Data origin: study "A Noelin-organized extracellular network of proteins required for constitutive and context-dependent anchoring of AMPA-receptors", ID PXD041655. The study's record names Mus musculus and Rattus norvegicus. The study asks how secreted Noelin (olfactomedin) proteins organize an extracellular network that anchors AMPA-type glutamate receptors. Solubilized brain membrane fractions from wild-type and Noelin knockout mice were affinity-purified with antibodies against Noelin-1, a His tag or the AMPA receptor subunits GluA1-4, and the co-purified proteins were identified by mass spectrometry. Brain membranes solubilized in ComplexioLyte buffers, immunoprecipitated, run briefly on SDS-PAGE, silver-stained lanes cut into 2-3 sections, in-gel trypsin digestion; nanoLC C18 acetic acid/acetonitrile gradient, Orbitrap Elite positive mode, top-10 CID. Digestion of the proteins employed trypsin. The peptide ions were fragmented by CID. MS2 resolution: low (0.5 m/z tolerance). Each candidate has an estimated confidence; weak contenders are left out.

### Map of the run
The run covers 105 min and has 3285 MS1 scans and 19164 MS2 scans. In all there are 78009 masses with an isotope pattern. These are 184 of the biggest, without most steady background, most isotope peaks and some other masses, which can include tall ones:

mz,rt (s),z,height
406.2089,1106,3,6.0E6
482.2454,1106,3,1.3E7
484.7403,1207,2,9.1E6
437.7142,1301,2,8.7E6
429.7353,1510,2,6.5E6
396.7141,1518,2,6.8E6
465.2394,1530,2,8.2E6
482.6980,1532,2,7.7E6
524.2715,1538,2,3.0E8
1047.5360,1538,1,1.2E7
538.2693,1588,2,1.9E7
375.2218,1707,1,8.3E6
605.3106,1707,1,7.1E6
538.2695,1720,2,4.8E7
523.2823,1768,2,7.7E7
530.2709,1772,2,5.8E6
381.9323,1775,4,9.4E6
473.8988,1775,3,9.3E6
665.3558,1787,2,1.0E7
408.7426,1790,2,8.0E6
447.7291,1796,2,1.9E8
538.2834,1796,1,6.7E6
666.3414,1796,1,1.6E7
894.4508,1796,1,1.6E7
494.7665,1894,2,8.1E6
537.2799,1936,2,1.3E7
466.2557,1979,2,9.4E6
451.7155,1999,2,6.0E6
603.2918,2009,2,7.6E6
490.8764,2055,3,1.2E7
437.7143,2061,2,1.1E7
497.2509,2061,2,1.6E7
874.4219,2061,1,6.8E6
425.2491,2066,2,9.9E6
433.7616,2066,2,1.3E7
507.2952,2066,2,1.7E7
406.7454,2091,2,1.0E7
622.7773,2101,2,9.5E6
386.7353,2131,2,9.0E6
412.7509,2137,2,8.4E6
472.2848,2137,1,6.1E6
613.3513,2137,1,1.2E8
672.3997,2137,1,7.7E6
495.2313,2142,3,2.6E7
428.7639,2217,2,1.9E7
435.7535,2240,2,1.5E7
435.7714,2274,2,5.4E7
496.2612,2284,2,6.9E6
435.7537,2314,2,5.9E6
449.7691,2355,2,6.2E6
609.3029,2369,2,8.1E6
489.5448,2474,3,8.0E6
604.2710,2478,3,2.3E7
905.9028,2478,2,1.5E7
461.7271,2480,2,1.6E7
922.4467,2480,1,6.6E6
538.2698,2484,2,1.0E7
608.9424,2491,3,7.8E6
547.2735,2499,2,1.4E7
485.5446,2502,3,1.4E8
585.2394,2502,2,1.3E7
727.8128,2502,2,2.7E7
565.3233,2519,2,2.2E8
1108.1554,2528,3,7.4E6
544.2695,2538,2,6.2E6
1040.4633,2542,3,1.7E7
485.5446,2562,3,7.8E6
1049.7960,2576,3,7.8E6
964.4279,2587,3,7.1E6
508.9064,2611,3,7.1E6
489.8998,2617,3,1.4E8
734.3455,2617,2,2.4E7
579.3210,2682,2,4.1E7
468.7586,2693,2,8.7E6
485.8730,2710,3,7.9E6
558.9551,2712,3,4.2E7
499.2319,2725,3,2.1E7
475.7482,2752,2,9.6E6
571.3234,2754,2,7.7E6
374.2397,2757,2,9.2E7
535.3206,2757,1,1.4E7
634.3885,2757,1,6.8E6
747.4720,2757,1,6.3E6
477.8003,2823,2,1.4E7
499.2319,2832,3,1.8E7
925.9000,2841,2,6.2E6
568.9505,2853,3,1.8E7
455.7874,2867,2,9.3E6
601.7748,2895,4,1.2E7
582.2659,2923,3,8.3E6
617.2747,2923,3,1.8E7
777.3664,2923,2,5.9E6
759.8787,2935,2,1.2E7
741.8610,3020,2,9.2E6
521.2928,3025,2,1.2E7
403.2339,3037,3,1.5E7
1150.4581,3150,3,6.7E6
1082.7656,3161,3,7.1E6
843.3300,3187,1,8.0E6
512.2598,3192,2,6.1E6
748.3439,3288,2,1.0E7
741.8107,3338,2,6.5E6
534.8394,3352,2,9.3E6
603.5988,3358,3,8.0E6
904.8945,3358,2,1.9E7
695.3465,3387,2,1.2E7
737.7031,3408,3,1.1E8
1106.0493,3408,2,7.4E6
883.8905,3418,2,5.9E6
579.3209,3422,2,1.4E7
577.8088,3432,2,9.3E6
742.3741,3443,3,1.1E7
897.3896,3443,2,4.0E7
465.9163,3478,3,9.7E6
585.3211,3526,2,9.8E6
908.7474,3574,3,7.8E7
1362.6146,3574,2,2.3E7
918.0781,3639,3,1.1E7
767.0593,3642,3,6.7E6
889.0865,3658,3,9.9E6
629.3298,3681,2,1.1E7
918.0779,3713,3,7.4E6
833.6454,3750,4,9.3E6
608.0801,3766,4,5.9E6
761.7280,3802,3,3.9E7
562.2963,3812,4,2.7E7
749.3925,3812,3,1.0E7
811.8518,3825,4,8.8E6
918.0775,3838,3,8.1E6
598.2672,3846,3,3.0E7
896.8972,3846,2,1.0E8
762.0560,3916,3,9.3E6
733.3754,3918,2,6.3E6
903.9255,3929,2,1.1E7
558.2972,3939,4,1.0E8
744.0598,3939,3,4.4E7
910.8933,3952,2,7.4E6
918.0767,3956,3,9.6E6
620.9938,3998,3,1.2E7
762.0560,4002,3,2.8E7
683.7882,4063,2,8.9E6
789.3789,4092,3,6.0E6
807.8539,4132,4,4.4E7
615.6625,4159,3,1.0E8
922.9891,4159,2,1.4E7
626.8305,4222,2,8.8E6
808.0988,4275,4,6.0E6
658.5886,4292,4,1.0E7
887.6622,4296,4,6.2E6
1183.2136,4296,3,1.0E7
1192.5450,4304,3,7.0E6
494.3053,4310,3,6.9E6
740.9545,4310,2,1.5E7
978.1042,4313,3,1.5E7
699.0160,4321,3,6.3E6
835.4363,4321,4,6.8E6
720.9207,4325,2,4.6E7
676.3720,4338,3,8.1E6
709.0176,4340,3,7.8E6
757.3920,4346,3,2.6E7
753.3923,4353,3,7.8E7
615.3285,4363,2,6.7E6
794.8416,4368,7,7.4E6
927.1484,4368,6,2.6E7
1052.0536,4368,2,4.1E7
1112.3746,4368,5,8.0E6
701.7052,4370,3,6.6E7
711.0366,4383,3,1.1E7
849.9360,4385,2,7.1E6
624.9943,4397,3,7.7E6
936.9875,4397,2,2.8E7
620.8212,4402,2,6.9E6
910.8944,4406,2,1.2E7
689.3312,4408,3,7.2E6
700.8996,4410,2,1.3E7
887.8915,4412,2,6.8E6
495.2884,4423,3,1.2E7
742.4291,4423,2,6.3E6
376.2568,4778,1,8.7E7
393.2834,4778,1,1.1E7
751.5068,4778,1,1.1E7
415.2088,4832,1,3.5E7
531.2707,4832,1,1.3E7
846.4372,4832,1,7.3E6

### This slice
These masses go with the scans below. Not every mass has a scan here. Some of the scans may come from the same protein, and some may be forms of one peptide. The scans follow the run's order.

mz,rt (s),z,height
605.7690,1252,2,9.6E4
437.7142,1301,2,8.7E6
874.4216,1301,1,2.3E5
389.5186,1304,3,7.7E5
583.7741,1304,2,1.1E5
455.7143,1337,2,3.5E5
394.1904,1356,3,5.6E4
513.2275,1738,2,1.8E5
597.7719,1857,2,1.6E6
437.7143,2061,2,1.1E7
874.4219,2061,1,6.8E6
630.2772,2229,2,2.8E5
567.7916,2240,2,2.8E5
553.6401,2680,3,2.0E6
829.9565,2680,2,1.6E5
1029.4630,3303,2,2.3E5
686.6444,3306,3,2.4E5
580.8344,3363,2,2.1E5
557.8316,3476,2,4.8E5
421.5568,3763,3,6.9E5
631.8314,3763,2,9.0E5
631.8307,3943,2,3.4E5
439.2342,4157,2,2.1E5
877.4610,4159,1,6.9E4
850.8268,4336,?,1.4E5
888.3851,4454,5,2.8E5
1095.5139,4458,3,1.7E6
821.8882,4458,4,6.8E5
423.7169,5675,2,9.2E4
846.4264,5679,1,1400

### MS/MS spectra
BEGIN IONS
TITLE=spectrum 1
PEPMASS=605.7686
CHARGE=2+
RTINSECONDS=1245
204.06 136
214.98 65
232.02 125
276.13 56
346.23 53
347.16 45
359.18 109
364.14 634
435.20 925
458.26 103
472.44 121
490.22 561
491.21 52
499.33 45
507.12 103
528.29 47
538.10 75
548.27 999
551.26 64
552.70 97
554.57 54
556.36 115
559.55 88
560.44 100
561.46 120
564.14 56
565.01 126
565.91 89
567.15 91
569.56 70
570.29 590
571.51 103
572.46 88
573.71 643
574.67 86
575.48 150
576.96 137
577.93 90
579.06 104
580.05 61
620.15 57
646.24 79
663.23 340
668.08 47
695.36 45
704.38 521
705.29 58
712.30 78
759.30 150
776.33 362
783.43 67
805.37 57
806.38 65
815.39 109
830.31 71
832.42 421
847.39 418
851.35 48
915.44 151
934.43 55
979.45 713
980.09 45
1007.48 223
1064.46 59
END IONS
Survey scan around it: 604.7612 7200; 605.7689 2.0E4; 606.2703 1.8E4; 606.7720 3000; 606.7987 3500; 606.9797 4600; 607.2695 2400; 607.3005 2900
Assigned peaks: a2 or y2 (204.06) | b2 (232.02) | y3-H2O (346.23) | y3 (364.14) | y4 (435.20) | y8++ or b4-NH3 (490.22) | b4 (507.12) | y5 (548.27) | y9++ (570.29) | b5-NH3 (646.24) | b5 (663.23) | y6 (704.38) | y6 iso1 (705.29) | b6-NH3 (759.30) | b6 (776.33) | y7-NH3 (815.39) | b7-NH3 (830.31) | y7 (832.42) | b7 (847.39) | y8 (979.45) | b8 (1007.48) | b9 (1064.46)
Candidate: AC[+57.0215]M[+15.9949]QK[+27.9949]LAC[+57.0215]GK
Confidence: 90%
From: Noelin (Olfm1, O88998)

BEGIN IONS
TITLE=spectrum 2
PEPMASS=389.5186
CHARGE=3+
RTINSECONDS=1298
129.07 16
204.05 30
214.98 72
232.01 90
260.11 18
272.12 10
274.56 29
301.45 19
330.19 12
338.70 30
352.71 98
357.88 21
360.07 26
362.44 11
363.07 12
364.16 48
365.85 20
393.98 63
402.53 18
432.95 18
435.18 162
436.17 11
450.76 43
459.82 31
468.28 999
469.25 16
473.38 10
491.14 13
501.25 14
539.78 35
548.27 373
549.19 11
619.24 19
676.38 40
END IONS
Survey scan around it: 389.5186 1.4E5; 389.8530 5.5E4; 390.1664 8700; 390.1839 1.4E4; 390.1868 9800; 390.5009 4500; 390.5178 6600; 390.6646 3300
Relative to scan 1, the neutral mass is about 43.99 Da lighter. Recurring here: scan 1's b2, y3 and y4. Shifted by that mass: that scan's b5 to 619.24.
Assigned peaks: b2 (232.01) | y5++ (274.56) | y6++ (338.70) | y3 (364.16) | y9+++ (365.85) | y4 (435.18) | y4 iso1 (436.17) | y8++ (468.28) | y5 or y9++ (548.27) | b5 (619.24) | y6 (676.38)
Candidate: AC[+57.0215]MQKLAC[+57.0215]GK
Confidence: 99%
From: Noelin (Olfm1, O88998)

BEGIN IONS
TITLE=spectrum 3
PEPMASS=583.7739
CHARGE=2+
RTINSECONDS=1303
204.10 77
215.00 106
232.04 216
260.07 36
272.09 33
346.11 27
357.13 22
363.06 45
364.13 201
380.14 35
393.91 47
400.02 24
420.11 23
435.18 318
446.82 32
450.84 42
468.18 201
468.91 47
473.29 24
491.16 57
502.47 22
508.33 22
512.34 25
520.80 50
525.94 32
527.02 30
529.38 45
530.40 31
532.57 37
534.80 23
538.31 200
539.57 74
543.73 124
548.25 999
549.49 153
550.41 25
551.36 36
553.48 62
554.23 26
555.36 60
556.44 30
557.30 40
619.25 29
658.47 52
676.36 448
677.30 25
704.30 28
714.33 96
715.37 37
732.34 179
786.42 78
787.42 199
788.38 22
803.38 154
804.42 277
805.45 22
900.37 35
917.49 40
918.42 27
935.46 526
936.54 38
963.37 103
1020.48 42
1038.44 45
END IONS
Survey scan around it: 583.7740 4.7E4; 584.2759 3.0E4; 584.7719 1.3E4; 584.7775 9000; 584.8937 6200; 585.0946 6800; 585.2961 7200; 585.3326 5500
Same neutral mass as scan 2, in a different charge state and at about the same time. Recurring here: that scan's b2, b5, y3, y4, y6 and y8++.
Assigned peaks: b2-NH3 (215.00) | b2 (232.04) | b3 (363.06) | y3 (364.13) | y4 (435.18) | y8++ (468.18) | b4 (491.16) | y5 (548.25) | b5 (619.25) | y6 (676.36) | y6 iso1 (677.30) | a6 (704.30) | b6-H2O (714.33) | b6 (732.34) | y7-NH3 (787.42) | y7-NH3 iso1 (788.38) | b7 (803.38) | y7 (804.42) | y7 iso1 (805.45) | y8-H2O (917.49) | y8 (935.46) | y8 iso1 (936.54) | b8 (963.37) | b9 (1020.48)
Candidate: AC[+57.0215]MQKLAC[+57.0215]GK
Confidence: 99%
From: Noelin (Olfm1, O88998)

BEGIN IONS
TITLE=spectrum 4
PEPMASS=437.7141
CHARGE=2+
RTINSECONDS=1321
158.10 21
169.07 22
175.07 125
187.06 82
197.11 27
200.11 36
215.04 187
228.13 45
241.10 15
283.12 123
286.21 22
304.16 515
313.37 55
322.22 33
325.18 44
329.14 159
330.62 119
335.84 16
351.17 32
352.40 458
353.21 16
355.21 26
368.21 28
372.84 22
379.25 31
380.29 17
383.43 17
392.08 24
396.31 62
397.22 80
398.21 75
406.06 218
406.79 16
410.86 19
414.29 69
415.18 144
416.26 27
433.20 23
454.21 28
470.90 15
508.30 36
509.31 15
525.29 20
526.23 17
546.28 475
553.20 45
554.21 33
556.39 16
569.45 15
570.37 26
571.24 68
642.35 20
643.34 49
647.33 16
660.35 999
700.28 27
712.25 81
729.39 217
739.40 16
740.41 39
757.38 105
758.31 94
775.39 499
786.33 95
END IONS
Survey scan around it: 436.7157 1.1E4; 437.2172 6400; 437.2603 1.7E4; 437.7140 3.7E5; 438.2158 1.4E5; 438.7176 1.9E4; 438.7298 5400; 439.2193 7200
Assigned peaks: y1-NH3 (158.10) | y1 (175.07) | a2 (187.06) | b2-H2O (197.11) | b2 (215.04) | y2-H2O (286.21) | y2 (304.16) | b3 (329.14) | y5++ (330.62) | y3-H2O (415.18) | y3 (433.20) | y4 (546.28) | b5-H2O (553.20) | b5 (571.24) | y5-NH3 (643.34) | y5 (660.35) | b6 (700.28) | y6-H2O (757.38) | y6 (775.39)
Candidate: VS[+27.9949]NLEER
Confidence: 90%
From: Noelin (Olfm1, O88998)

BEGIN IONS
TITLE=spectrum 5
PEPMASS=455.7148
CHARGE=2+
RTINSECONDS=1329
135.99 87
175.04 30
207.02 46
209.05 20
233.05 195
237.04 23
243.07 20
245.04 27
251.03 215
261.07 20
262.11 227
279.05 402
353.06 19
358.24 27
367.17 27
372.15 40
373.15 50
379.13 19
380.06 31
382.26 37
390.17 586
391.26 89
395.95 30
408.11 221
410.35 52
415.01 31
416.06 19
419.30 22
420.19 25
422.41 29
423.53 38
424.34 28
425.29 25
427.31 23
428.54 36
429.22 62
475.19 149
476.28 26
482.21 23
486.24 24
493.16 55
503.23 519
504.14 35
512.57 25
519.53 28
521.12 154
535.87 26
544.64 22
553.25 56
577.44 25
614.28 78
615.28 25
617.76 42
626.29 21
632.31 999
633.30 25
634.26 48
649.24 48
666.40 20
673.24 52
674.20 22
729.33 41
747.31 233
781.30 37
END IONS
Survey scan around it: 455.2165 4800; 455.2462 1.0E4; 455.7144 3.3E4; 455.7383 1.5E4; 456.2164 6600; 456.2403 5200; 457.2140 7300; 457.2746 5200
Assigned peaks: y1 (175.04) | y2-NH3 (245.04) | a2 (251.03) | b2-H2O (261.07) | y2 (262.11) | b2 (279.05) | y3-H2O (372.15) | y3-NH3 (373.15) | a3 (380.06) | y3 (390.17) | y3 iso1 (391.26) | b3 (408.11) | y4-NH3 (486.24) | a4 (493.16) | y4 (503.23) | y4 iso1 (504.14) | b4 (521.12) | y5-H2O (614.28) | y5 (632.31) | y5 iso1 (633.30) | b5 (649.24) | y6-H2O (729.33) | y6 (747.31)
Candidate: YDELQSR
Confidence: 99%
From: Noelin (Olfm1, O88998)

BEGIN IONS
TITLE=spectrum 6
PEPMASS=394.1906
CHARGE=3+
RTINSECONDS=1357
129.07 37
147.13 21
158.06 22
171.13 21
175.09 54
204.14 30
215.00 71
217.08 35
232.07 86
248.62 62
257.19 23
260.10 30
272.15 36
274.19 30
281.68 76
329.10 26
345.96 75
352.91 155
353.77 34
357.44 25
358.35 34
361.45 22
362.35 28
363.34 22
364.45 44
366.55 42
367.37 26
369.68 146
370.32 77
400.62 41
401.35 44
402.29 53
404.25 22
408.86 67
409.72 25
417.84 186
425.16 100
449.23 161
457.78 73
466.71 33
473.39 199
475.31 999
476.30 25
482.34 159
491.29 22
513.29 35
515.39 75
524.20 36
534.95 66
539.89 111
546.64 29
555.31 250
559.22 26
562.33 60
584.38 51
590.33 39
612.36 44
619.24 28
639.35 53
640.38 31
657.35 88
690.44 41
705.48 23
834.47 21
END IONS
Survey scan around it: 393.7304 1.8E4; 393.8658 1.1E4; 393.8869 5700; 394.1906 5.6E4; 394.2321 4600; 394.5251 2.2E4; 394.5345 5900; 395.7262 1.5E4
Compared with scan 2, the neutral mass is about 14.02 Da heavier. The peaks in common include scan 2's b2 and b5. Shifted by that mass, divided by the ion's charge: that scan's y4 to 449.23, y5++ to 281.68, y6 to 690.44, y8++ to 475.31.
Assigned peaks: y1 (147.13) | b2 (232.07) | y5++ (281.68) | y4 (449.23) | y8++ (475.31) | b4 (491.29) | y9++ (555.31) | y5 (562.33) | b5 (619.24) | y6 (690.44)
Candidate: AC[+57.0215]MQKLAC[+71.0371]GK
Confidence: 75%
Alternative assignments: something else, probability 25%
From: Noelin (Olfm1, O88998), if the peptide is right

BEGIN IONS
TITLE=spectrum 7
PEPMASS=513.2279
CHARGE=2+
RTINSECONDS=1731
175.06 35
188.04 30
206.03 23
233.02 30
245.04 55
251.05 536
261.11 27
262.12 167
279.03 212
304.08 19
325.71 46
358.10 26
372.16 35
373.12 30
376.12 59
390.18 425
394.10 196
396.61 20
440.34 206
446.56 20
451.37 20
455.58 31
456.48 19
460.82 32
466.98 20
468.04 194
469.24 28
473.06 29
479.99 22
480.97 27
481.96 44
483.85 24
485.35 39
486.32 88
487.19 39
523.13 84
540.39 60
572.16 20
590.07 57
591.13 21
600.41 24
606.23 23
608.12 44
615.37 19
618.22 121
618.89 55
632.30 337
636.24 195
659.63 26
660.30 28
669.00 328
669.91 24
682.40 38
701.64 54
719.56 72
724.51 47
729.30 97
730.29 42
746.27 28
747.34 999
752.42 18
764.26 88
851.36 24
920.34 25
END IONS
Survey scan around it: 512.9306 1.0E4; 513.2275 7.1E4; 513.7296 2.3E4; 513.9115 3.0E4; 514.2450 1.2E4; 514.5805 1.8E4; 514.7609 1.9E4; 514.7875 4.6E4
Against scan 5, this peptide measures about 115.03 Da heavier. Shared peaks include that scan's y1, y2, y3, y5 and y6. Moved by the same mass: that scan's b2 to 394.10 (b3 here), b3 to 523.13 (b4 here), b4 to 636.24 (b5 here), b5 to 764.26 (b6 here).
Assigned peaks: y1 (175.06) | a2 (251.05) | b2-H2O (261.11) | y2 (262.12) | b2 (279.03) | y3-H2O (372.16) | b3-H2O (376.12) | y3 (390.18) | b3 (394.10) | y4-H2O (485.35) | y4-NH3 (486.32) | y4-NH3 iso1 (487.19) | b4 (523.13) | b5-H2O (618.22) | y5 (632.30) | b5 (636.24) | y6-H2O (729.30) | b6-H2O (746.27) | y6 (747.34) | b6 (764.26) | b7 (851.36)
Candidate: DYDELQSR
Confidence: 99%
From: Noelin (Olfm1, O88998)

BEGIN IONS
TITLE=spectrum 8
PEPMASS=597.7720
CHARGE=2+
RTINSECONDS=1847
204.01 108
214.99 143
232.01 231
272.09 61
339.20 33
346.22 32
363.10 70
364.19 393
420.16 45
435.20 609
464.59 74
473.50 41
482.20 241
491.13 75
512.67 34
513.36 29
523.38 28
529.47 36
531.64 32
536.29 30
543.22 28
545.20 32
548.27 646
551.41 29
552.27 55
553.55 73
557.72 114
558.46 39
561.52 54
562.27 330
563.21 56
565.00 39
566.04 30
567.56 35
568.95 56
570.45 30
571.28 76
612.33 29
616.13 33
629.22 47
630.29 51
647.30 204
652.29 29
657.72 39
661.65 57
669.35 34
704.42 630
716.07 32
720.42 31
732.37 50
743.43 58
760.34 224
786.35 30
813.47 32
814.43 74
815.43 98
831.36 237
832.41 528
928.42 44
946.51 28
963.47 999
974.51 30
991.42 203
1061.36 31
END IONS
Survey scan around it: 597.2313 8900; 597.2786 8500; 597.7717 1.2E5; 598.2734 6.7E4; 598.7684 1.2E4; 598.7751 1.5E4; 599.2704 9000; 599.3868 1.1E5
Compared with scan 1, the neutral mass is about 15.99 Da lighter. Recurring here: that scan's b2, y3, y4, y5, y6 and y7. Moved by the same mass: scan 1's b4 to 491.13, b5 to 647.30, b6 to 760.34, b7 to 831.36, b8 to 991.42.
Assigned peaks: a2 or y2 (204.01) | b2-NH3 (214.99) | b2 (232.01) | b3 (363.10) | y3 (364.19) | y4 (435.20) | y8++ (482.20) | b4 (491.13) | y5 (548.27) | y9++ (562.27) | b5-H2O (629.22) | b5-NH3 (630.29) | b5 (647.30) | y6 (704.42) | a6 (732.37) | b6 (760.34) | y7-NH3 (815.43) | b7 (831.36) | y7 (832.41) | y8-NH3 (946.51) | y8 (963.47) | b8 (991.42)
Candidate: AC[+57.0215]MQK[+27.9949]LAC[+57.0215]GK
Confidence: 90%
From: Noelin (Olfm1, O88998)

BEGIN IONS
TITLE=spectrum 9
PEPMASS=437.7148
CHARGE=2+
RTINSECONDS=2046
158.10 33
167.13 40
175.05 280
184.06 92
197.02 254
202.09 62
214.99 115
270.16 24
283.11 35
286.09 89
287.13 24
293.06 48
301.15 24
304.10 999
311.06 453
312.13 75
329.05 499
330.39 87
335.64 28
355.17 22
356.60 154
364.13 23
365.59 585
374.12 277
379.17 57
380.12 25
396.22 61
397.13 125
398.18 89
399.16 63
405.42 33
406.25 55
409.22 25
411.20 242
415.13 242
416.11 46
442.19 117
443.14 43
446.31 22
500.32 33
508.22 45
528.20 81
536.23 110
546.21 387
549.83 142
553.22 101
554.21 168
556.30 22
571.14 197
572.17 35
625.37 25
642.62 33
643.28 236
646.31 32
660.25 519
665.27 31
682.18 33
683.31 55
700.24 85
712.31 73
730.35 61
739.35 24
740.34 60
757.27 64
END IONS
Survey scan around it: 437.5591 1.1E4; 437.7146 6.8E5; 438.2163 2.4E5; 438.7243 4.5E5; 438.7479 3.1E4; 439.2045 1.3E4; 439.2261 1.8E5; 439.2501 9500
Same precursor as scan 4, but 12 min later. A modification may sit on another residue here, which would move the fragments between the two sites. Shared peaks include that scan's b2, b3, b5, b6, y1, y2, y4 and y5.
Assigned peaks: y1-NH3 (158.10) | y1 (175.05) | b2-H2O (197.02) | b2 (214.99) | y2-H2O (286.09) | a3 (301.15) | y2 (304.10) | b3-H2O (311.06) | b3 (329.05) | y6++ (374.12) | y3-H2O (415.13) | b4 (442.19) | b4 iso1 (443.14) | y4-H2O (528.20) | y4 (546.21) | b5-H2O (553.22) | b5-NH3 (554.21) | b5 (571.14) | b5 iso1 (572.17) | y5-NH3 (643.28) | y5 (660.25) | b6-H2O (682.18) | b6-NH3 (683.31) | b6 (700.24) | y6-NH3 (730.35)
Candidate: [+27.9949]-VSNLEER
Confidence: 90%
From: Noelin (Olfm1, O88998)

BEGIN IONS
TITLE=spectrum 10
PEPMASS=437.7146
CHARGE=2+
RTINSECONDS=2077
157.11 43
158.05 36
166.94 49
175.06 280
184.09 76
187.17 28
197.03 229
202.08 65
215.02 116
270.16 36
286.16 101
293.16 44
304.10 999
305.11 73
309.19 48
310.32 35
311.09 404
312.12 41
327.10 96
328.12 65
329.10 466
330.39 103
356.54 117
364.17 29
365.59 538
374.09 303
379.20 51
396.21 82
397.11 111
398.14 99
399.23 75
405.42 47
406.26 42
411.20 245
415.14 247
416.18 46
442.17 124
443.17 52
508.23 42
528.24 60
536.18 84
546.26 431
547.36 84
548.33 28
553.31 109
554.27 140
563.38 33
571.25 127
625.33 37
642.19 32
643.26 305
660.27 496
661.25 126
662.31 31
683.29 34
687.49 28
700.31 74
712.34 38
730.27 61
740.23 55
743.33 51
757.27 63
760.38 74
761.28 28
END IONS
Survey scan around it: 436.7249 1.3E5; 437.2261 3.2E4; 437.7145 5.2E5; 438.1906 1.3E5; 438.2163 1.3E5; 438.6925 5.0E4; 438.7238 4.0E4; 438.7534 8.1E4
The same precursor as scan 9. Shared peaks include that scan's b4, b5, b6, y1, y2, y4, y5 and y6++.
Assigned peaks: y1-H2O (157.11) | y1 (175.06) | b2-H2O (197.03) | b2 (215.02) | y2-H2O (286.16) | y2 (304.10) | b3-H2O (311.09) | b3 (329.10) | y6++ (374.09) | y3-H2O (415.14) | b4 (442.17) | y4-H2O (528.24) | y4 (546.26) | y4 iso1 (547.36) | b5-H2O (553.31) | b5-NH3 (554.27) | b5 (571.25) | y5-H2O (642.19) | y5-NH3 (643.26) | y5 (660.27) | y5 iso1 (661.25) | b6-NH3 (683.29) | b6 (700.31) | y6-NH3 (730.27)
Candidate: [+27.9949]-VSNLEER
Confidence: 90%
From: Noelin (Olfm1, O88998)

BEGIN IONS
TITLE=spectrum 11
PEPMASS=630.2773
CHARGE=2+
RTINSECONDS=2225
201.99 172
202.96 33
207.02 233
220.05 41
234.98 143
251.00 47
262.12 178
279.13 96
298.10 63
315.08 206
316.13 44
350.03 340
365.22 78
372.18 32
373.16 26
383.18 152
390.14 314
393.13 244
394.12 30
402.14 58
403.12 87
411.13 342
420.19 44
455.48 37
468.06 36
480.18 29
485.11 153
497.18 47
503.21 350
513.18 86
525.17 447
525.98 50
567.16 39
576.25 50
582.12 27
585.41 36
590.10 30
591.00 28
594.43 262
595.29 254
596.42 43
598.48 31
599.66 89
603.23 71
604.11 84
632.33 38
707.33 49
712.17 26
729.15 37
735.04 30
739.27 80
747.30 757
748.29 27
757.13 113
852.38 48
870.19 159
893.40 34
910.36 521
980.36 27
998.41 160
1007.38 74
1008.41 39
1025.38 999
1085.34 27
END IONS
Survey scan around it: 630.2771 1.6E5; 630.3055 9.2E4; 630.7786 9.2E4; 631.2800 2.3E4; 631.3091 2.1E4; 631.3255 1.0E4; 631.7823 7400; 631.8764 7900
Compared with scan 7, this peptide measures about 234.10 Da heavier. Recurring here: scan 7's y2, y3, y5 and y6. Shifted by that mass: that scan's b4 to 757.13 (b6 here), b5 to 870.19 (b7 here), b6 to 998.41 (b8 here), b7 to 1085.34 (b9 here).
Assigned peaks: a2 (207.02) | b2 (234.98) | y2 (262.12) | b3 (350.03) | y3-H2O (372.18) | y3 (390.14) | a4 (485.11) | y4 (503.21) | b4 or y8++ (513.18) | y5 (632.33) | b6-H2O (739.27) | y6 (747.30) | y6 iso1 (748.29) | b6 (757.13) | b7-H2O (852.38) | b7 (870.19) | y7-NH3 (893.40) | y7 (910.36) | b8-H2O (980.36) | b8 (998.41) | y8-H2O (1007.38) | y8 (1025.38) | b9 (1085.34)
Candidate: AYDYDELQSR
Confidence: 99%
From: Noelin (Olfm1, O88998)

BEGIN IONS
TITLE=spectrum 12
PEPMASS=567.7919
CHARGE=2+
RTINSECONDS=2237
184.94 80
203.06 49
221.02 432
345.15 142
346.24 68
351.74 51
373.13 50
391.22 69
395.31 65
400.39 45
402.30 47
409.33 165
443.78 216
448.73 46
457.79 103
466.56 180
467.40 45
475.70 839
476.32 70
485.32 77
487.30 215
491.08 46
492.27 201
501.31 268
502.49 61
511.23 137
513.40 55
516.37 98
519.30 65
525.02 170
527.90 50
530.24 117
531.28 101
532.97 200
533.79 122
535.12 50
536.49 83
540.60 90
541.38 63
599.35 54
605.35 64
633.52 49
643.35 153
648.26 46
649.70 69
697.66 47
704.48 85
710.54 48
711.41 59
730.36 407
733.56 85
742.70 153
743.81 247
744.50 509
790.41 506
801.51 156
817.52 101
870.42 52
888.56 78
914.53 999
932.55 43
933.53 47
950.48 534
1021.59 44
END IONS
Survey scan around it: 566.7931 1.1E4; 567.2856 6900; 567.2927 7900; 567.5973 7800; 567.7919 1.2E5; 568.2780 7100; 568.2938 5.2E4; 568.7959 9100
Assigned peaks: y2-H2O (203.06) | y2 (221.02) | b3 (345.15) | y4-H2O (373.13) | y4 (391.22) | b4 (402.30) | b9++ (457.79) | y9++ (475.70) | y5 (492.27) | b10++ (501.31) | y10++ (511.23) | b5-NH3 (513.40) | b5 (530.24) | y6 (605.35) | b6 (643.35) | y7 (733.56) | b7 (744.50) | y8 (790.41) | b8 (801.51) | b9 (914.53) | y9-H2O (932.55) | y9-NH3 (933.53) | y9 (950.48) | y10 (1021.59)
Candidate: LAC[+57.0215]GKLTGISD
Confidence: 99%
From: Noelin (Olfm1, O88998)

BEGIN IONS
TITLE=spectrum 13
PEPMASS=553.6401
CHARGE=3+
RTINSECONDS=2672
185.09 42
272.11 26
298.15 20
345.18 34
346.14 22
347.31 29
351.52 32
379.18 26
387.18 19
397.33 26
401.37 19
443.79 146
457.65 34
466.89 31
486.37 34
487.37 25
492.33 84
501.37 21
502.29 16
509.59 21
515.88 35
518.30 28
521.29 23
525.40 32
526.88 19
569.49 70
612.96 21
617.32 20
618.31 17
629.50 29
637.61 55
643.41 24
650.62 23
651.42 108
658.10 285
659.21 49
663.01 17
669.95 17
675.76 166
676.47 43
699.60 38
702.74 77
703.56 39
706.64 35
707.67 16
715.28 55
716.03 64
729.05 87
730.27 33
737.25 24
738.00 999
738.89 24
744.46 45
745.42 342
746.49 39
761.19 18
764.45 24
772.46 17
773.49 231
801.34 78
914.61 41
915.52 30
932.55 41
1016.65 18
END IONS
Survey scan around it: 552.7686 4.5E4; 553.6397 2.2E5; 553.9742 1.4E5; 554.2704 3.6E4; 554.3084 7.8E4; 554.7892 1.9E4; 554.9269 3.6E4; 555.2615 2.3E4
Relative to scan 12, the neutral mass is about 524.33 Da heavier. The peaks in common include that scan's b3, b6, b7, b8, b9 and b10++. Shifted by that mass, divided by the ion's charge: that scan's y2 to 745.42 (y7 here), y9++ to 738.00 (y14++ here), y10++ to 773.49 (y15++ here).
Assigned peaks: b2 (185.09) | b3 (345.18) | y3 (347.31) | b10-H2O++ or y14+++ (492.33) | b10++ (501.37) | y5-H2O (525.40) | y12++ (629.50) | b6 (643.41) | y13++ (658.10) | y14-H2O++ (729.05) | y14++ (738.00) | b7 (744.46) | y7 (745.42) | y7 iso1 (746.49) | y15++ (773.49) | b8 (801.34) | b9 (914.61)
Candidate: LAC[+57.0215]GKLTGISDPVTVK
Confidence: 99%
From: Noelin (Olfm1, O88998)

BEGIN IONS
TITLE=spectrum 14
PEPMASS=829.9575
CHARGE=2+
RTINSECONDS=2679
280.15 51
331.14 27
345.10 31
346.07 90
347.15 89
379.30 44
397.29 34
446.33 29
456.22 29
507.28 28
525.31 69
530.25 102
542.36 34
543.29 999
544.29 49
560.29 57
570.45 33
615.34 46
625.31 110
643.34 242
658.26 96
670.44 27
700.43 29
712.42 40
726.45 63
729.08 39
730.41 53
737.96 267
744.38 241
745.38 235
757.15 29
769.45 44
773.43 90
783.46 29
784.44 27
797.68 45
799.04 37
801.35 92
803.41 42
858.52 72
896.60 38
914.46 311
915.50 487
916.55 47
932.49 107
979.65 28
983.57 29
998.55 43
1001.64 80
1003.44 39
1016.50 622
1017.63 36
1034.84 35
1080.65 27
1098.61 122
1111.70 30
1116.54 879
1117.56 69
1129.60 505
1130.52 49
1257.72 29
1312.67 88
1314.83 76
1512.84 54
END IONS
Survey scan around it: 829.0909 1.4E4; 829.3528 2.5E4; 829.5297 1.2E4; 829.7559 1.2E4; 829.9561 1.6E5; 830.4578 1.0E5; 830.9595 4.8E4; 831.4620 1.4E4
The same neutral mass as scan 13, at another charge and at about the same time. Recurring here: scan 13's b3, b6, b7, b8, b9, y7 and y14++.
Assigned peaks: b3 (345.10) | y4 (446.33) | y5-H2O (525.31) | b5 (530.25) | y5 (543.29) | y5 iso1 (544.29) | a6 (615.34) | b6-H2O (625.31) | b6 (643.34) | y6 (658.26) | b7-H2O (726.45) | y14++ (737.96) | b7 (744.38) | y7 (745.38) | y15++ or a8 (773.43) | b8-H2O (783.46) | b8 (801.35) | y8 (858.52) | b9-H2O (896.60) | b9 (914.46) | y9 (915.50) | y9 iso1 (916.55) | b10-H2O (983.57) | y10-H2O (998.55) | b10 (1001.64) | y10 (1016.50) | y10 iso1 (1017.63) | b11-H2O (1098.61) | y11-H2O (1111.70) | b11 (1116.54) | b11 iso1 (1117.56) | y11 (1129.60) | y11 iso1 (1130.52) | y12 (1257.72) | b13 (1312.67) | y13 (1314.83) | b15 (1512.84)
Candidate: LAC[+57.0215]GKLTGISDPVTVK
Confidence: 99%
From: Noelin (Olfm1, O88998)

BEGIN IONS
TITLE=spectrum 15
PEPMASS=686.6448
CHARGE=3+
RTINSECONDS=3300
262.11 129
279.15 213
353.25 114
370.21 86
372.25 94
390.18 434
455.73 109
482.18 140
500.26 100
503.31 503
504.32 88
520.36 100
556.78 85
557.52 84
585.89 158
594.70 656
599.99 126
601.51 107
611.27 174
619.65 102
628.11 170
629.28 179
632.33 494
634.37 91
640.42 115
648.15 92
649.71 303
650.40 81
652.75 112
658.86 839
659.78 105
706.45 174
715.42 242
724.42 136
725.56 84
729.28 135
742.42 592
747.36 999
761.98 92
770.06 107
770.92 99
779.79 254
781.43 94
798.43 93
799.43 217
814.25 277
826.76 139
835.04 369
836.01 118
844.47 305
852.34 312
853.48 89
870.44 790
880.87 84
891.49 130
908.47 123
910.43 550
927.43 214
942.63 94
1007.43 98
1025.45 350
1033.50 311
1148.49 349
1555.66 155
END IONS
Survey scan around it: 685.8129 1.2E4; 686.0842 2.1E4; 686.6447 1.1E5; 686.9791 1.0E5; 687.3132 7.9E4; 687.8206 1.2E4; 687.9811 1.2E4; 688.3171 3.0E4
Compared with scan 11, the neutral mass is about 798.37 Da heavier. Recurring here: scan 11's y2, y3, y4, y5, y6, y7 and y8. Moved by the same mass: that scan's b2 to 1033.50 (b9 here), b3 to 1148.49 (b10 here), b6 to 1555.66 (b13 here).
Assigned peaks: y2 (262.11) | b3-H2O (353.25) | y3-H2O (372.25) | y3 (390.18) | y7++ (455.73) | b4-H2O (482.18) | b4 (500.26) | y4 (503.31) | y4 iso1 (504.32) | y9-H2O++ (585.89) | y9++ (594.70) | b5-H2O (611.27) | b5 (629.28) | y5 (632.33) | y11++ (658.86) | y12-H2O++ (706.45) | y12++ (715.42) | b6-H2O (724.42) | y6-H2O (729.28) | b6 (742.42) | y6 (747.36) | y13++ (779.79) | b7-H2O (781.43) | b7 (799.43) | b14++ (835.04) | y14++ (844.47) | b8 (870.44) | y15++ (908.47) | y7 (910.43) | b16++ (942.63) | y8-H2O (1007.43) | y8 (1025.45) | b9 (1033.50) | b10 (1148.49) | b13 (1555.66)
Candidate: ELQEEIGAYDYDELQSR
Confidence: 99%
From: Noelin (Olfm1, O88998)

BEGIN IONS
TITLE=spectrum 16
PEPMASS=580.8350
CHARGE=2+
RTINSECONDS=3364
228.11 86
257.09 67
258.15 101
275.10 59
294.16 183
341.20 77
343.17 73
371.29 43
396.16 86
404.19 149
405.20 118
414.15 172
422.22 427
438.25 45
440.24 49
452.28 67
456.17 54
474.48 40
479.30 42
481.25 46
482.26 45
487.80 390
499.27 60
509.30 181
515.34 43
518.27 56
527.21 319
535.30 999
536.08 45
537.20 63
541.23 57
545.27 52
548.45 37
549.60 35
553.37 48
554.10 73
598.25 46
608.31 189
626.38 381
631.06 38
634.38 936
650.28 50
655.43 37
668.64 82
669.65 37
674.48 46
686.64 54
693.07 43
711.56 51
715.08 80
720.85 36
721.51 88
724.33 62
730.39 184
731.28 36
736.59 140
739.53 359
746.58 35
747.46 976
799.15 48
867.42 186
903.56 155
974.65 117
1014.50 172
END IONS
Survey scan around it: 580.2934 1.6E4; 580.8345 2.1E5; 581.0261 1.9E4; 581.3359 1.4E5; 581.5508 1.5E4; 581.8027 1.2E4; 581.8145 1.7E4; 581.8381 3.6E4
Assigned peaks: b3 (258.15) | y2 (294.16) | b4-H2O (396.16) | y3-H2O (404.19) | b4 (414.15) | y3 (422.22) | y7++ (452.28) | y8++ (487.80) | b5-H2O (509.30) | y4-NH3 (518.27) | b5 (527.21) | y4 (535.30) | y9++ (545.27) | b6-H2O (608.31) | b6 (626.38) | y5 (634.38) | y6-NH3 (730.39) | y6-NH3 iso1 (731.28) | b7 (739.53) | y6 (747.46) | b8 (867.42) | y7 (903.56) | y8 (974.65) | b9 (1014.50)
Candidate: ADAK[+27.9949]LVLQFK
Confidence: 90%
From: Noelin (Olfm1, O88998)

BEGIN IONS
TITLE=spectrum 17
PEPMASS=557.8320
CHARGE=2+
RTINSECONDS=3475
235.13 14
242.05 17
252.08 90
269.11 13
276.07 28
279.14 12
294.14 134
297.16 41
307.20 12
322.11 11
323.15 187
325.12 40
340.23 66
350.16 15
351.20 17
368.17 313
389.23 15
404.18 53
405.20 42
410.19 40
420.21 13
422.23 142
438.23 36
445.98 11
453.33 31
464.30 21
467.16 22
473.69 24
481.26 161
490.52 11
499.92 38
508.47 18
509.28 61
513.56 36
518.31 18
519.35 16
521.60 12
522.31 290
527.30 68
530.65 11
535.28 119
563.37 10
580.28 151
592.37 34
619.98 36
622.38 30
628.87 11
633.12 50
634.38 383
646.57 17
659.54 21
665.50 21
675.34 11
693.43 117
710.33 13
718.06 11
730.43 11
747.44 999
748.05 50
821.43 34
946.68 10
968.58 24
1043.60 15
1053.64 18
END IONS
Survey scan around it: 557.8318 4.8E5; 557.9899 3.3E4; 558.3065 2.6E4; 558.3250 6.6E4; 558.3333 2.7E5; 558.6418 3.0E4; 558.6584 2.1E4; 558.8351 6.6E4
Against scan 16, this peptide measures about 46.01 Da lighter. The peaks in common include scan 16's y2, y3, y4, y5 and y6. Shifted by that mass: scan 16's b4 to 368.17, b5 to 481.26, b6 to 580.28, b7 to 693.43, b8 to 821.43.
Assigned peaks: y2-H2O (276.07) | y2 (294.14) | a4 (340.23) | b4 (368.17) | y3-H2O (404.18) | y3 (422.23) | y7++ (438.23) | a5 (453.33) | b5-NH3 (464.30) | y8++ (473.69) | b5 (481.26) | y9++ (522.31) | y4 (535.28) | b6 (580.28) | y5 (634.38) | a7 (665.50) | b7 (693.43) | y6 (747.44) | b8 (821.43) | b9 (968.58)
Candidate: AD[-18.0106]AKLVLQFK
Confidence: 90%
From: Noelin (Olfm1, O88998)

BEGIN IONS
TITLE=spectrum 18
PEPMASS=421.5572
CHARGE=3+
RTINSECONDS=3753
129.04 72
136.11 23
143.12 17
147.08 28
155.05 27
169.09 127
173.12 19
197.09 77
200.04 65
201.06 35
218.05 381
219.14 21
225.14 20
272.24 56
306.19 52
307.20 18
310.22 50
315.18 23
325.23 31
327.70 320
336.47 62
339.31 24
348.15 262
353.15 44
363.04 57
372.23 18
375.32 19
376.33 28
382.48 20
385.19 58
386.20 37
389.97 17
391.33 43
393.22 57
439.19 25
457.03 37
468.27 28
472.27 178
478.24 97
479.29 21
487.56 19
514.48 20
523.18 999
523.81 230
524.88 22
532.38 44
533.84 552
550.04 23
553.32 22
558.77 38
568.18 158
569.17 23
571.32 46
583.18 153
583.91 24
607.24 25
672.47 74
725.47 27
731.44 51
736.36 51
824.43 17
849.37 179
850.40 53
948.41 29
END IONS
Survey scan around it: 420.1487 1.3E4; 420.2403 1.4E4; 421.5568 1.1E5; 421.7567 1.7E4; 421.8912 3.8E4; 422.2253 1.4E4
Assigned peaks: y1-H2O (129.04) | Y immonium (136.11) | y1 (147.08) | a2 (169.09) | b2 (197.09) | y2-H2O (200.04) | y2 (218.05) | b3 (310.22) | y3-H2O (315.18) | y6++ (348.15) | b4 (439.19) | b9++ (523.18) | y5 (532.38) | y9++ (533.84) | b10++ (558.77) | b5 (568.18) | b5 iso1 (569.17) | y10++ (583.18) | b6 (731.44) | y7 (824.43)
Candidate: PVLEEYKADAK
Confidence: 99%
From: Noelin (Olfm1, O88998)

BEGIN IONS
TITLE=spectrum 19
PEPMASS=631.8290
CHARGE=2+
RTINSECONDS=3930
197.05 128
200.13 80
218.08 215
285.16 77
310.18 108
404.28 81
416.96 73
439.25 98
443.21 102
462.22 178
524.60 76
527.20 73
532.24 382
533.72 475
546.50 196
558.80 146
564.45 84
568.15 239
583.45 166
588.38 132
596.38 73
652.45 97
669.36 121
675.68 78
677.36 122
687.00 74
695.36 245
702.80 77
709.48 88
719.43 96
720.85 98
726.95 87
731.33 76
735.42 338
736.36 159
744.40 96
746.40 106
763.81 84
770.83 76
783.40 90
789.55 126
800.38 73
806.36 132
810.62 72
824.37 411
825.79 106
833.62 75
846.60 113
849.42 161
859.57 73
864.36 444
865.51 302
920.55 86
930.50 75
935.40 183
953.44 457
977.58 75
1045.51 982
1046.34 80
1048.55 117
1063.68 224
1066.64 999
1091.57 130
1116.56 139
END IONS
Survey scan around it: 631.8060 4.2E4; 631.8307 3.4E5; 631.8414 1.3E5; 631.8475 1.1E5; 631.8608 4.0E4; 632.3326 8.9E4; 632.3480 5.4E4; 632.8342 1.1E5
The same neutral mass as scan 18, at another charge, but 3 min later. Shared peaks include scan 18's b5, b6, b10++, y2, y5, y7, y9++ and y10++.
Assigned peaks: b2 (197.05) | y2-H2O (200.13) | y2 (218.08) | b3 (310.18) | y4 (404.28) | b4 (439.25) | y5 (532.24) | y9++ (533.72) | b10++ (558.80) | b5 (568.15) | y10++ (583.45) | y6-H2O (677.36) | y6 (695.36) | b6 (731.33) | y7-H2O (806.36) | y7 (824.37) | b7 (859.57) | b8 (930.50) | y8-H2O (935.40) | y8 (953.44) | b9 (1045.51) | b9 iso1 (1046.34) | y9-H2O (1048.55) | y9 (1066.64) | b10 (1116.56)
Candidate: PVLEEYKADAK
Confidence: 99%
From: Noelin (Olfm1, O88998)

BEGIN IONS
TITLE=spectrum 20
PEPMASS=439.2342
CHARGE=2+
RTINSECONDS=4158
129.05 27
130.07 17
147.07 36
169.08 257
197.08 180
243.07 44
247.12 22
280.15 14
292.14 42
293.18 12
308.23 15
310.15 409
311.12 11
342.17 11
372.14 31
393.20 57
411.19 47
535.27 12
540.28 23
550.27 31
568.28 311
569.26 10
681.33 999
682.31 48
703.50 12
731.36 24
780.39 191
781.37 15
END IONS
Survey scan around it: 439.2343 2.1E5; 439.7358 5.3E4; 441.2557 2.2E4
Relative to scan 19, this peptide measures about 385.19 Da lighter. The peaks in common include scan 19's b2 and b6. Shifted by that mass: that scan's y5 to 147.07 (y1 here), y8 to 568.28 (y4 here), y9 to 681.33 (y5 here).
Assigned peaks: y1-H2O (129.05) | y1 (147.07) | a2 (169.08) | b2 (197.08) | y2 or b3 (310.15) | a4 (411.19) | a5 (540.28) | y4 (568.28) | y4 iso1 (569.26) | y5 (681.33) | y5 iso1 (682.31) | b6 (731.36) | y6 (780.39) | y6 iso1 (781.37)
Candidate: PVLEEYK
Confidence: 99%
From: Noelin (Olfm1, O88998) (or a close relative)

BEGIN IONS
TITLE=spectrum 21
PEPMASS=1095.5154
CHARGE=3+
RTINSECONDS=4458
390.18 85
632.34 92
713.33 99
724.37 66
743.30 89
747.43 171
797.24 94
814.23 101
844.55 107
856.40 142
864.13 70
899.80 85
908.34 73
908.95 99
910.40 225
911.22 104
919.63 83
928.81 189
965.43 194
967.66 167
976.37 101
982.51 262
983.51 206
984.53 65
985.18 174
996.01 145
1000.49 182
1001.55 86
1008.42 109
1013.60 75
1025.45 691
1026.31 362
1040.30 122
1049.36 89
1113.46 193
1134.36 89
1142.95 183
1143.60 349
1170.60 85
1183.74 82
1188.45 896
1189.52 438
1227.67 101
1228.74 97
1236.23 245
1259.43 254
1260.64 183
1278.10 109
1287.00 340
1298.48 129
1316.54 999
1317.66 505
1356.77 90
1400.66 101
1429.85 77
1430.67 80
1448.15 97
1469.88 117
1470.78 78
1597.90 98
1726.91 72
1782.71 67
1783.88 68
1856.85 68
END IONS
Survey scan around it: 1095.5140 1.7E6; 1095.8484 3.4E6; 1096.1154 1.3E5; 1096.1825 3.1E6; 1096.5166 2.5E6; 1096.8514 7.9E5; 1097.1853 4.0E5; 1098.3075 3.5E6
Relative to scan 15, this peptide measures about 1226.61 Da heavier. Recurring here: scan 15's y3, y5, y6, y7, y8, y14++ and y15++. Moved by the same mass, divided by the ion's charge: scan 15's b4 to 1726.91 (b15 here), b14++ to 1448.15 (b25++ here).
Assigned peaks: y3 (390.18) | y5 (632.34) | b6 (713.33) | y6 (747.43) | b7 (814.23) | y14++ (844.55) | b15++ (864.13) | y15++ (908.34) | y7 (910.40) | y7 iso1 (911.22) | b16-H2O++ (919.63) | b16++ (928.81) | y16++ (965.43) | b9-H2O (982.51) | b9-H2O iso1 (983.51) | b17++ (985.18) | b9 (1000.49) | b9 iso1 (1001.55) | y8-NH3 (1008.42) | b18++ (1013.60) | y8 (1025.45) | y8 iso1 (1026.31) | b19++ (1049.36) | b10 (1113.46) | y19++ (1142.95) | y20-H2O++ (1183.74) | y9 (1188.45) | y9 iso1 (1189.52) | b11 (1227.67) | b11 iso1 (1228.74) | y21++ (1236.23) | y10 (1259.43) | y22++ (1287.00) | y11-H2O (1298.48) | y11 (1316.54) | y11 iso1 (1317.66) | b12 (1356.77) | y24++ (1400.66) | b25++ (1448.15) | b14 (1597.90) | b15 (1726.91)
Candidate: EEVQNLTSVLNELQEEIGAYDYDELQSR
Confidence: 99%
From: Noelin (Olfm1, O88998)

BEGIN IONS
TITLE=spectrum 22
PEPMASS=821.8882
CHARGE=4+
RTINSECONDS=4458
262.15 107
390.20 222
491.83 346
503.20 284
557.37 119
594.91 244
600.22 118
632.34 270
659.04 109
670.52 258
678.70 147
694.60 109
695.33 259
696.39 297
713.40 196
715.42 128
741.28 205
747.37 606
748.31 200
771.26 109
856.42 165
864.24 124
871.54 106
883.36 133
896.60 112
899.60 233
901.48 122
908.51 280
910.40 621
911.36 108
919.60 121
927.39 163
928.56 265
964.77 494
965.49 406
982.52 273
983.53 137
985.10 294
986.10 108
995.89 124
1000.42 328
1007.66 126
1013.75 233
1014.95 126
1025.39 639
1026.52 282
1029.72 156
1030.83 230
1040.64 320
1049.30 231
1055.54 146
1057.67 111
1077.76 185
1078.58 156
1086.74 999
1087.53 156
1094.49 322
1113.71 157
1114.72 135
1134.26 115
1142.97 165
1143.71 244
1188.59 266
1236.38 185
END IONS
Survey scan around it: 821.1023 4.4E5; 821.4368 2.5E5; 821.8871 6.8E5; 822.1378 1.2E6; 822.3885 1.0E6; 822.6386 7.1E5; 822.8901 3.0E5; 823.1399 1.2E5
The same neutral mass as scan 21, at another charge and at about the same time. Shared peaks include that scan's y3, y5, y6, y7, y8, y15++, y19++ and y21++.
Assigned peaks: y2 (262.15) | y3 (390.20) | y4 (503.20) | y9++ (594.91) | b5 (600.22) | y5 (632.34) | b6-H2O (695.33) | b6 (713.40) | y12++ (715.42) | y6 (747.37) | y6 iso1 (748.31) | b15++ (864.24) | b8-H2O (883.36) | b8 (901.48) | y15++ (908.51) | y7 (910.40) | y7 iso1 (911.36) | b16-H2O++ (919.60) | b16++ (928.56) | y16++ (964.77) | b17++ (985.10) | b9 (1000.42) | b18++ (1013.75) | y8 (1025.39) | y8 iso1 (1026.52) | y17++ (1029.72) | b19++ (1049.30) | y18++ (1086.74) | b10 (1113.71) | b10 iso1 (1114.72) | y19++ (1142.97) | y21++ (1236.38)
Candidate: EEVQNLTSVLNELQEEIGAYDYDELQSR
Confidence: 99%
From: Noelin (Olfm1, O88998)

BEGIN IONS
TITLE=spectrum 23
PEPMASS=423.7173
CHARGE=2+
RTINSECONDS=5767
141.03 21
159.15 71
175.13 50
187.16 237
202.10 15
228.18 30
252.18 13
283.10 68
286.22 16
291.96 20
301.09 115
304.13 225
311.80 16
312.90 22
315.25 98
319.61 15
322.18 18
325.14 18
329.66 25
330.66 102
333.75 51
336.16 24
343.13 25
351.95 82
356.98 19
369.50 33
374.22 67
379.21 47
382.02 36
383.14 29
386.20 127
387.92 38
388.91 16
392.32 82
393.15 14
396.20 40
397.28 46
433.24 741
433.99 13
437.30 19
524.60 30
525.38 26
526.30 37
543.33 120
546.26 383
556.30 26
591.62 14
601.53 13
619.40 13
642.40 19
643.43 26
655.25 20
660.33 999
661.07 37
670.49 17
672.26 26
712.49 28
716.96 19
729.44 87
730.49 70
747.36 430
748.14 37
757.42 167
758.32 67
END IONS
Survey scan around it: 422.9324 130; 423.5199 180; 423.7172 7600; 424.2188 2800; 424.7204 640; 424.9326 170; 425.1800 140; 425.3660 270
Relative to scan 4, this peptide measures about 27.99 Da lighter. The peaks in common include that scan's y1, y2, y3, y4, y5 and y5++. Moved by the same mass: that scan's b2 to 187.16, b3 to 301.09, b5 to 543.33, b6 to 672.26, y6 to 747.36.
Assigned peaks: a2 (159.15) | y1 (175.13) | b2 (187.16) | b3-H2O (283.10) | b3 (301.09) | y2 (304.13) | y5++ (330.66) | y6++ (374.22) | a4 (386.20) | b4-H2O (396.20) | b4-NH3 (397.28) | y3 (433.24) | b5-NH3 (526.30) | b5 (543.33) | y4 (546.26) | b6-NH3 (655.25) | y5 (660.33) | b6 (672.26) | y6-H2O (729.44) | y6 (747.36)
Candidate: VSNLEER
Confidence: 99%
From: Noelin (Olfm1, O88998)

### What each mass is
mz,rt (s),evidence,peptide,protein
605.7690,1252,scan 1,AC[+57.0215]M[+15.9949]QK[+27.9949]LAC[+57.0215]GK,Olfm1
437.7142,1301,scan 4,VS[+27.9949]NLEER,Olfm1
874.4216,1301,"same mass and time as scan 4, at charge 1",VS[+27.9949]NLEER,Olfm1
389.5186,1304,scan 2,AC[+57.0215]MQKLAC[+57.0215]GK,Olfm1
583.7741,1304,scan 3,AC[+57.0215]MQKLAC[+57.0215]GK,Olfm1
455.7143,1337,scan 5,YDELQSR,Olfm1
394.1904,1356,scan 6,AC[+57.0215]MQKLAC[+71.0371]GK (uncertain),"Olfm1, if the peptide is right"
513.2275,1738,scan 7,DYDELQSR,Olfm1
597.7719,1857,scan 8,AC[+57.0215]MQK[+27.9949]LAC[+57.0215]GK,Olfm1
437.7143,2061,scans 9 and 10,[+27.9949]-VSNLEER,Olfm1
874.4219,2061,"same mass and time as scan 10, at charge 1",[+27.9949]-VSNLEER,Olfm1
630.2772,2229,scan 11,AYDYDELQSR,Olfm1
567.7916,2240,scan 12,LAC[+57.0215]GKLTGISD,Olfm1
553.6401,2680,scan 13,LAC[+57.0215]GKLTGISDPVTVK,Olfm1
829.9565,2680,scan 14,LAC[+57.0215]GKLTGISDPVTVK,Olfm1
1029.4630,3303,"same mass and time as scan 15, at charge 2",ELQEEIGAYDYDELQSR,Olfm1
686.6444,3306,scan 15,ELQEEIGAYDYDELQSR,Olfm1
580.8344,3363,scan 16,ADAK[+27.9949]LVLQFK,Olfm1
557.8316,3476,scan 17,AD[-18.0106]AKLVLQFK,Olfm1
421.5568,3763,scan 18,PVLEEYKADAK,Olfm1
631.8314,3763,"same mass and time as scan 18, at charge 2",PVLEEYKADAK,Olfm1
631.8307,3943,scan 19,PVLEEYKADAK,Olfm1
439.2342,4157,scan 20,PVLEEYK,Olfm1 (or a close relative)
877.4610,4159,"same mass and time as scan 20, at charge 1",PVLEEYK,Olfm1 (or a close relative)
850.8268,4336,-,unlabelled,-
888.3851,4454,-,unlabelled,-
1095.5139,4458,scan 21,EEVQNLTSVLNELQEEIGAYDYDELQSR,Olfm1
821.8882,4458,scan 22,EEVQNLTSVLNELQEEIGAYDYDELQSR,Olfm1
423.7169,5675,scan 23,VSNLEER,Olfm1
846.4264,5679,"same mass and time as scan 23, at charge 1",VSNLEER,Olfm1

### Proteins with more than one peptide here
- Scans 1, 2, 3, 4, 5, 7, 8, 9, 10, 11, 12, 13, 14, 15, 16, 17, 18, 19, 20, 21, 22 and 23: 12 peptides of Noelin (Olfm1, O88998). These scans cover residues 166-217 and 220-240 of its 485 residues. 1 of the peptides could also come from a close relative. Scan 6 may belong here too.